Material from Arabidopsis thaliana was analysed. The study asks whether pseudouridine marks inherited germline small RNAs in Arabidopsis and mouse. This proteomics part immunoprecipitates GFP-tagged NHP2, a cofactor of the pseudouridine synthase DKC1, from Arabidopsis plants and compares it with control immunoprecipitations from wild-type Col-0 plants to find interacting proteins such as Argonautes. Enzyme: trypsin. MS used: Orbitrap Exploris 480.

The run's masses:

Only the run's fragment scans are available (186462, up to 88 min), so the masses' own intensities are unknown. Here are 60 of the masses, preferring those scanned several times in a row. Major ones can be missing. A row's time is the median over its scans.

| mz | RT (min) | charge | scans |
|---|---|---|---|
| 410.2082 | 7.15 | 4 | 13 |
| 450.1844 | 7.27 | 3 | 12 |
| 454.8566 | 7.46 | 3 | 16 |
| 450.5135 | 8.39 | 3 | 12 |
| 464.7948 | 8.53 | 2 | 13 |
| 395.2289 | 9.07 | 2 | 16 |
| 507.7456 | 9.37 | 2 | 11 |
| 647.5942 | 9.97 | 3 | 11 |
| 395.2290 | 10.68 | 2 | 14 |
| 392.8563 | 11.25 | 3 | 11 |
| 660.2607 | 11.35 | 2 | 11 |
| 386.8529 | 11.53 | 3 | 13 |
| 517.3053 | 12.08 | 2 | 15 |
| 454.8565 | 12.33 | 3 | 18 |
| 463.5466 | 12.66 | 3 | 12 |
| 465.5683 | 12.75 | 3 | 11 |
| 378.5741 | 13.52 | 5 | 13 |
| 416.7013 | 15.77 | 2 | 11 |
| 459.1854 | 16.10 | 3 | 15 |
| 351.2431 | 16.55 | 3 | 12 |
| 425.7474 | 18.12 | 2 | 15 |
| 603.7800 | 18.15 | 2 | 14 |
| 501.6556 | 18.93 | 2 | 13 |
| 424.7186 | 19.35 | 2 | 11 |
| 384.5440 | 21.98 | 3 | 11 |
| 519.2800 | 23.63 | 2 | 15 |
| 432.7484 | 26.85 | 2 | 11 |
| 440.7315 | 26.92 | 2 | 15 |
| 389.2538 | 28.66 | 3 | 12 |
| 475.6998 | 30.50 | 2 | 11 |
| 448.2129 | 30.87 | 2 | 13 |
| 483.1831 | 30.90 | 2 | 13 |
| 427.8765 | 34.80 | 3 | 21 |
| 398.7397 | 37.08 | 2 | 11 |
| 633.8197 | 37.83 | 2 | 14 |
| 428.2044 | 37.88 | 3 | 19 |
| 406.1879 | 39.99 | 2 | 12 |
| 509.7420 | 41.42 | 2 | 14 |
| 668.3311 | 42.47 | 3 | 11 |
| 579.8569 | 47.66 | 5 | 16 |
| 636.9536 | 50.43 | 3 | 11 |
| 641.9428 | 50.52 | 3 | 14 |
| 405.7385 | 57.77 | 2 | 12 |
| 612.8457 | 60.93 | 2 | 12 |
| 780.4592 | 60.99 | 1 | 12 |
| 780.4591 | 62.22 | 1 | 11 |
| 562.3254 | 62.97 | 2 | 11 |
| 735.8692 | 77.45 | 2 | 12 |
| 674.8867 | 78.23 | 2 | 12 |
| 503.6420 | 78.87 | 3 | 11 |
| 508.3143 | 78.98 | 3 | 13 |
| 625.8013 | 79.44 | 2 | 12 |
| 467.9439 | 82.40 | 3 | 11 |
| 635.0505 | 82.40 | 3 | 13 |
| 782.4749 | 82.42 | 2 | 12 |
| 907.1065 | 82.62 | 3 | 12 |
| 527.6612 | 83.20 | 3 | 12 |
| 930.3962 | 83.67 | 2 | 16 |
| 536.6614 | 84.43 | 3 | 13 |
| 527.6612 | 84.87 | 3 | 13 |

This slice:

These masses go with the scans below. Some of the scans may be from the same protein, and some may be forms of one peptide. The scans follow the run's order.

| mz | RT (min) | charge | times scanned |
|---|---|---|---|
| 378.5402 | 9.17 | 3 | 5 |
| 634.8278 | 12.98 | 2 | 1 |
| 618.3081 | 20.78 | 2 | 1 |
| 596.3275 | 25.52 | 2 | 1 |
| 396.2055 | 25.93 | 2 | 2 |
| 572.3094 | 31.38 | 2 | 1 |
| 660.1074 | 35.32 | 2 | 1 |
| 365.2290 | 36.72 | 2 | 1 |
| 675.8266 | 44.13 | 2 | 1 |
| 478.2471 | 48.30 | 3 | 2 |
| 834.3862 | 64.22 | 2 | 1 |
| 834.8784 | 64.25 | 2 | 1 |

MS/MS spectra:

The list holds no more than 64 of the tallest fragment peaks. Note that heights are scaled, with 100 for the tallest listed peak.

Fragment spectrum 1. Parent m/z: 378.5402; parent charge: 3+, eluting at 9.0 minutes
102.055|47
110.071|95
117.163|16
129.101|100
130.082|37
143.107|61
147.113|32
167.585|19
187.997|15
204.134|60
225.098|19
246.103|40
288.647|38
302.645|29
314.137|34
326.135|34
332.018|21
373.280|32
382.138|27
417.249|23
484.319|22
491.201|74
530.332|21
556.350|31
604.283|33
Interpretation: HSHEILNVGK
Reliability: 99%
Protein: Ribosome biogenesis regulatory protein homolog (At2g37990, Q9SH88)
Peak assignments: 147.113: y(1) | 204.134: y(2) | 417.249: y(4) | 530.332: y(5) | 225.098: b(2) | 491.201: b(4) | 246.103: b(4)^2 | 604.283: b(5) | 302.645: b(5)^2 | 129.101: y(1)-H2O | 102.055: imm. E | 110.071: imm. H

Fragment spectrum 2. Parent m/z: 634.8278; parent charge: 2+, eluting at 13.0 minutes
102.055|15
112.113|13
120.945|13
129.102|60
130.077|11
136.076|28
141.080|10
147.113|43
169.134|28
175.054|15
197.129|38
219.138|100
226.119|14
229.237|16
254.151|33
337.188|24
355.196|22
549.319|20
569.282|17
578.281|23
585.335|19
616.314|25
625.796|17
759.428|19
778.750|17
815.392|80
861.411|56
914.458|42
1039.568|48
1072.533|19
Interpretation: [Delta:H(2)C(2)]-LGGTVDDTHTVK
Reliability: 65%
Protein: T-complex protein 1 subunit delta (CCT4, Q9LV21), if the peptide is right
Peak assignments: 147.113: y(1) | 585.335: y(5) | 815.392: y(7) | 914.458: y(8) | 1072.533: y(10) | 197.129: b(2) | 254.151: b(3) | 355.196: b(4) | 129.102: y(1)-H2O | 337.188: b(4)-H2O | 112.113: a(1) | 169.134: a(2)

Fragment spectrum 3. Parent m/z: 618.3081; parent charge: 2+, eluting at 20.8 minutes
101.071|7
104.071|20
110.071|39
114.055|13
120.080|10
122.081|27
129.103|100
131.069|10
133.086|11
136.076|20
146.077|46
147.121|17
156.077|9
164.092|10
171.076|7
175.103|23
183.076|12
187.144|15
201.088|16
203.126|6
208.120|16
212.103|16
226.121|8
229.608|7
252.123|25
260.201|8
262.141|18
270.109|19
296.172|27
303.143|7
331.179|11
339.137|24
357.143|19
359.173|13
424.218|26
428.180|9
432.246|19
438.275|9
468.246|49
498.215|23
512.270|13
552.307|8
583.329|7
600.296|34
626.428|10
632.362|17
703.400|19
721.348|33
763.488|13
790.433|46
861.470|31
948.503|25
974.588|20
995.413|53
Interpretation: [Acetyl]-ASSSASATVAVDK
Reliability: 99%
Protein: TOM1-like protein 6 (TOL6, O80910)
Peak assignments: 262.141: y(2) | 432.246: y(4) | 632.362: y(6) | 703.400: y(7) | 790.433: y(8) | 861.470: y(9) | 948.503: y(10) | 114.055: b(1) | 201.088: b(2) | 129.103: y(1)-H2O | 183.076: b(2)-H2O | 270.109: b(3)-H2O | 357.143: b(4)-H2O | 428.180: b(5)-H2O

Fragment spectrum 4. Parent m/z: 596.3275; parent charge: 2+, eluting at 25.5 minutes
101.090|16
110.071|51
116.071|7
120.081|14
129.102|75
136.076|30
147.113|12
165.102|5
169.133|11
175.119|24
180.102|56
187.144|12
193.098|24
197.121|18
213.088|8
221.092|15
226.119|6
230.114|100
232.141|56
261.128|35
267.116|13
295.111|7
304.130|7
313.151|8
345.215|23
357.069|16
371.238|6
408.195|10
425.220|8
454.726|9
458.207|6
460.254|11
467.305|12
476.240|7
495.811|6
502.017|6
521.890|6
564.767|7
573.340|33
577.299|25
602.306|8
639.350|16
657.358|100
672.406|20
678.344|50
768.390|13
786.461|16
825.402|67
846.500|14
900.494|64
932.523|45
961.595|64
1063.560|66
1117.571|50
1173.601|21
Interpretation: KYNNVLLDGR
Reliability: 99%
Protein: THO complex subunit 4D (ALY4, Q6NQ72) (or a close relative)
Peak assignments: 175.119: y(1) | 232.141: y(2) | 460.254: y(4) | 573.340: y(5) | 672.406: y(6) | 786.461: y(7) | 900.494: y(8) | 1063.560: y(9) | 136.076: imm. Y

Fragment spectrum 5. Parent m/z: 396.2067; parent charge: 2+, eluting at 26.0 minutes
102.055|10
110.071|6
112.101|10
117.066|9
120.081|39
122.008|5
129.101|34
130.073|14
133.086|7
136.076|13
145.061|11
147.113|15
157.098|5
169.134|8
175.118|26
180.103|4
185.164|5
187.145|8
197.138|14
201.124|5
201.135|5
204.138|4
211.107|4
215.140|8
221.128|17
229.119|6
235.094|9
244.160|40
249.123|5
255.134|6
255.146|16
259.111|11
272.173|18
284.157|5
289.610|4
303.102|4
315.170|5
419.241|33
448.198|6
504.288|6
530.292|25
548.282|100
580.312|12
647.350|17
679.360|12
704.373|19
Interpretation: SGVEFPR
Reliability: 98%
Protein: TOM1-like protein 6 (TOL6, O80910)
Peak assignments: 175.118: y(1) | 272.173: y(2) | 419.241: y(3) | 548.282: y(4) | 647.350: y(5) | 704.373: y(6) | 145.061: b(2) | 255.146: y(2)-NH3 | 315.170: y(5)-H2O^2 | 117.066: a(2) | 129.101: GV-CO internal | 157.098: GV internal | 201.124: VE-CO internal | 211.107: VE-H2O internal | 229.119: VE internal | 102.055: imm. E | 120.081: imm. F

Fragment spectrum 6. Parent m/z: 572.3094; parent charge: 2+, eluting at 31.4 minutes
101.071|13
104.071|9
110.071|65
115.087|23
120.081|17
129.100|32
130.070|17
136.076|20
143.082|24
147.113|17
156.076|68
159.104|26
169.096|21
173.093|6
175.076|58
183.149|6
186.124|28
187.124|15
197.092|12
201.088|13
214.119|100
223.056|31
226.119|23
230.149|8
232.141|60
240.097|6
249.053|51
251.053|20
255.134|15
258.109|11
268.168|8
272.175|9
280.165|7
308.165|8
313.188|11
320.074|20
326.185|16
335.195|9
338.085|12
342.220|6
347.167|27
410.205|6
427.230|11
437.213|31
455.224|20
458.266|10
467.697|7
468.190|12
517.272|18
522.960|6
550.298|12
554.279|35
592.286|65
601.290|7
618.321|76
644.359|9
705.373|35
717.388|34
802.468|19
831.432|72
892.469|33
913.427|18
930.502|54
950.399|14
Interpretation: VNVNVTGLN[Deamidated]GR
Reliability: 99%
Protein: THO complex subunit 4D (ALY4, Q6NQ72)
Peak assignments: 232.141: y(2) | 347.167: y(3) | 517.272: y(5) | 618.321: y(6) | 717.388: y(7) | 831.432: y(8) | 930.502: y(9) | 214.119: b(2) | 313.188: b(3) | 427.230: b(4) | 601.290: y(6)-NH3 | 197.092: b(2)-NH3 | 410.205: b(4)-NH3 | 186.124: a(2)

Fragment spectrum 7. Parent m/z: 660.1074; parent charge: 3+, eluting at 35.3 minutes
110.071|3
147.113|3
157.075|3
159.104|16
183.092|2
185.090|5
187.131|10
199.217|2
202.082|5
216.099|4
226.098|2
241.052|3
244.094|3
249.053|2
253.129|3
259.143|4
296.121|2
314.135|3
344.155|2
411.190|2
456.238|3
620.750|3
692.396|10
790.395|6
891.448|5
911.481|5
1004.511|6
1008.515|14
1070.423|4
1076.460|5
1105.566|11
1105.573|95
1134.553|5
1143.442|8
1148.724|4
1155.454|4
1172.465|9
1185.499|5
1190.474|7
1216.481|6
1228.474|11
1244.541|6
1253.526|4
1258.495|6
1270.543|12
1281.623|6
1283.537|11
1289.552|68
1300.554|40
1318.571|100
Interpretation: unidentified

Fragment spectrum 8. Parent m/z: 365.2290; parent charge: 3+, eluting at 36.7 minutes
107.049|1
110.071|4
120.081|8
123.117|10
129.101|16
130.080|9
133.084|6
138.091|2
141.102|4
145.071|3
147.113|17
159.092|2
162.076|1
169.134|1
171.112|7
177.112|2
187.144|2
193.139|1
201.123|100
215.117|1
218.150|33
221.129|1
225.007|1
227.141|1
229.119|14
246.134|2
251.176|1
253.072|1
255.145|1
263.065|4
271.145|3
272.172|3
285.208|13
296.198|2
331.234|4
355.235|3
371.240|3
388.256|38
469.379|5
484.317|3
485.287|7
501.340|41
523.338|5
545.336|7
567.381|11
Interpretation: RPPELLLGAK
Reliability: 95%
Protein: ATP:AMP phosphotransferase (AT9943_LOCUS22941, A0A7G2FIH1)
Peak assignments: 147.113: y(1) | 218.150: y(2) | 138.091: y(3)^2 | 388.256: y(4) | 501.340: y(5) | 251.176: y(5)^2 | 129.101: y(1)-H2O | 201.123: y(2)-NH3 | 484.317: y(5)-NH3 | 171.112: LG internal | 355.235: LLGA internal

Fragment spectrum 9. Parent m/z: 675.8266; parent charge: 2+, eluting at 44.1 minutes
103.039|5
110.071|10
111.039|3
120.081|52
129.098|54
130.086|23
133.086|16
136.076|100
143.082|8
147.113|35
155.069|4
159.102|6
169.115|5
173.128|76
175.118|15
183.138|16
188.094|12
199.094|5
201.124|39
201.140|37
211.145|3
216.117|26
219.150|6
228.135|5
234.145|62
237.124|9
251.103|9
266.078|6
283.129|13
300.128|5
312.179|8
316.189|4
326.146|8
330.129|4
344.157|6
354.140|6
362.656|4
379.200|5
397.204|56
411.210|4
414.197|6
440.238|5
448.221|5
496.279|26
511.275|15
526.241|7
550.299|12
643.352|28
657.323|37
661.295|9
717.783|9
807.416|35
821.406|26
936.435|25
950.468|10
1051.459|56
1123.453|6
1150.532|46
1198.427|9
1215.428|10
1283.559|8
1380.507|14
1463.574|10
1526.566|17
Interpretation: SIVDDYFAQHR
Reliability: 99%
Protein: Calreticulin-3 (CRT3, O04153)
Peak assignments: 175.118: y(1) | 312.179: y(2) | 440.238: y(3) | 511.275: y(4) | 821.406: y(6) | 411.210: y(6)^2 | 936.435: y(7) | 1051.459: y(8) | 1150.532: y(9) | 201.124: b(2) | 173.128: a(2) | 330.129: VDD internal | 110.071: imm. H | 120.081: imm. F | 136.076: imm. Y

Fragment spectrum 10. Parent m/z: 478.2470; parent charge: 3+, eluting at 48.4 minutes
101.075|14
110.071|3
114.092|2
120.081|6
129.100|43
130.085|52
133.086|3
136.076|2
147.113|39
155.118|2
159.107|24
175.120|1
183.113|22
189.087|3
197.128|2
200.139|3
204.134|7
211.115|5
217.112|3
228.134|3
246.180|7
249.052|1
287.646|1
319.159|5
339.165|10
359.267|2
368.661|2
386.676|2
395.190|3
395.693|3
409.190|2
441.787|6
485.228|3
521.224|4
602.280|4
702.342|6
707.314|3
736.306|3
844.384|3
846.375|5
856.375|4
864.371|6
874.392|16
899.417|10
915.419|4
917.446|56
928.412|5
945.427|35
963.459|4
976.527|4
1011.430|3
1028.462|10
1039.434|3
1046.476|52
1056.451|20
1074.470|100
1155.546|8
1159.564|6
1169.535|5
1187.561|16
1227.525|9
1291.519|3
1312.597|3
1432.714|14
Interpretation: unidentified

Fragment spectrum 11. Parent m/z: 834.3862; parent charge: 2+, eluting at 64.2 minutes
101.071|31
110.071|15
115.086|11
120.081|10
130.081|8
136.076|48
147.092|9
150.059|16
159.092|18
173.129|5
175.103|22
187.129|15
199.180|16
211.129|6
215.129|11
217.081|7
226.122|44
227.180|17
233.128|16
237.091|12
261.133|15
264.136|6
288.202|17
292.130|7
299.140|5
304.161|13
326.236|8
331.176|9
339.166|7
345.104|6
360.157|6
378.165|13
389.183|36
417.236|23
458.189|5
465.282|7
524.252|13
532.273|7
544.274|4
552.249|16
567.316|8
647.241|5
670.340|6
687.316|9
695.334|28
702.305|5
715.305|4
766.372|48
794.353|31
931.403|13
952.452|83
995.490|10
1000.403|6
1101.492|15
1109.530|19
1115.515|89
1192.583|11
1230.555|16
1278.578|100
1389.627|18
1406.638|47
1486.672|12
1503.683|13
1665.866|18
Interpretation: YPQYYWAYDELR picked at isotope +1
Reliability: 99%
Protein: TOM1-like protein 6 (TOL6, O80910)
Peak assignments: 288.202: y(2) | 532.273: y(4) | 695.334: y(5) | 766.372: y(6) | 952.452: y(7) | 1115.515: y(8) | 1278.578: y(9) | 1406.638: y(10) | 1503.683: y(11) | 389.183: b(3) | 552.249: b(4) | 715.305: b(5) | 1486.672: y(11)-NH3 | 233.128: a(2) | 524.252: a(4) | 687.316: a(5) | 264.136: QY-CO internal | 292.130: QY internal | 101.071: imm. Q | 136.076: imm. Y | 159.092: imm. W

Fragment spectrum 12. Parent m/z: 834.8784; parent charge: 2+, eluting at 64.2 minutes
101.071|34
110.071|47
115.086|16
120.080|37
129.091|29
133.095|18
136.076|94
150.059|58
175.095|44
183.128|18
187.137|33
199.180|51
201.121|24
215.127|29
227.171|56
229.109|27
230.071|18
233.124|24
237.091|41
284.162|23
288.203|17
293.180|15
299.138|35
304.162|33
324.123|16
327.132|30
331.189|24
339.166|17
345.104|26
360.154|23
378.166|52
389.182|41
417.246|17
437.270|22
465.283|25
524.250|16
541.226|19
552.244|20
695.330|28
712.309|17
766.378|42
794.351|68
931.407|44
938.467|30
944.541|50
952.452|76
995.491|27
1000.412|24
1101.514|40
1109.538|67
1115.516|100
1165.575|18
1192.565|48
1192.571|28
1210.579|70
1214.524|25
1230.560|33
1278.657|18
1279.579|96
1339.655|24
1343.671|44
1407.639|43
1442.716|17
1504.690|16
Interpretation: YPQYYWAYDELR picked at isotope +2
Reliability: 90%
Protein: TOM1-like protein 6 (TOL6, O80910)
Peak assignments: 288.203: y(2) | 417.246: y(3) | 695.330: y(5) | 766.378: y(6) | 952.452: y(7) | 1115.516: y(8) | 389.182: b(3) | 552.244: b(4) | 524.250: a(4) | 101.071: imm. Q | 136.076: imm. Y

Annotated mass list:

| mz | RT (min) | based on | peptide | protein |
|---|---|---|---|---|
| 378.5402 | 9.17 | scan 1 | HSHEILNVGK | At2g37990 |
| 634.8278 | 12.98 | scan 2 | [Delta:H(2)C(2)]-LGGTVDDTHTVK (uncertain) | CCT4, if the peptide is right |
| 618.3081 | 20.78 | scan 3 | [Acetyl]-ASSSASATVAVDK | TOL6 |
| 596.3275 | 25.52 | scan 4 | KYNNVLLDGR | ALY4 (or a close relative) |
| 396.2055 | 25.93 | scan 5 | SGVEFPR | TOL6 |
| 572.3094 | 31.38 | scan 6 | VNVNVTGLN[Deamidated]GR | ALY4 |
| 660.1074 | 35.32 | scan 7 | unlabelled | - |
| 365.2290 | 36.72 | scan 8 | RPPELLLGAK | ATP:AMP phosphotransferase (A0A7G2FIH1) |
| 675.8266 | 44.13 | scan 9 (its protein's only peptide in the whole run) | SIVDDYFAQHR | CRT3 (rests on one peptide) |
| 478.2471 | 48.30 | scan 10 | unlabelled | - |
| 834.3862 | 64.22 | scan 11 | YPQYYWAYDELR picked at isotope +1 | TOL6 |
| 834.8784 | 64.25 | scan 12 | YPQYYWAYDELR picked at isotope +2 | TOL6 |

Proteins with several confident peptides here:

- Scans 3, 5, 11 and 12: 3 peptides of TOM1-like protein 6 (TOL6, O80910). These scans cover residues 2-14, 126-137 and 139-145 of its 671 residues.
- Scans 4 and 6: 2 peptides of THO complex subunit 4D (ALY4, Q6NQ72). These scans cover residues 152-161 and 182-192 of its 288 residues. 1 of the peptides could also come from a close relative.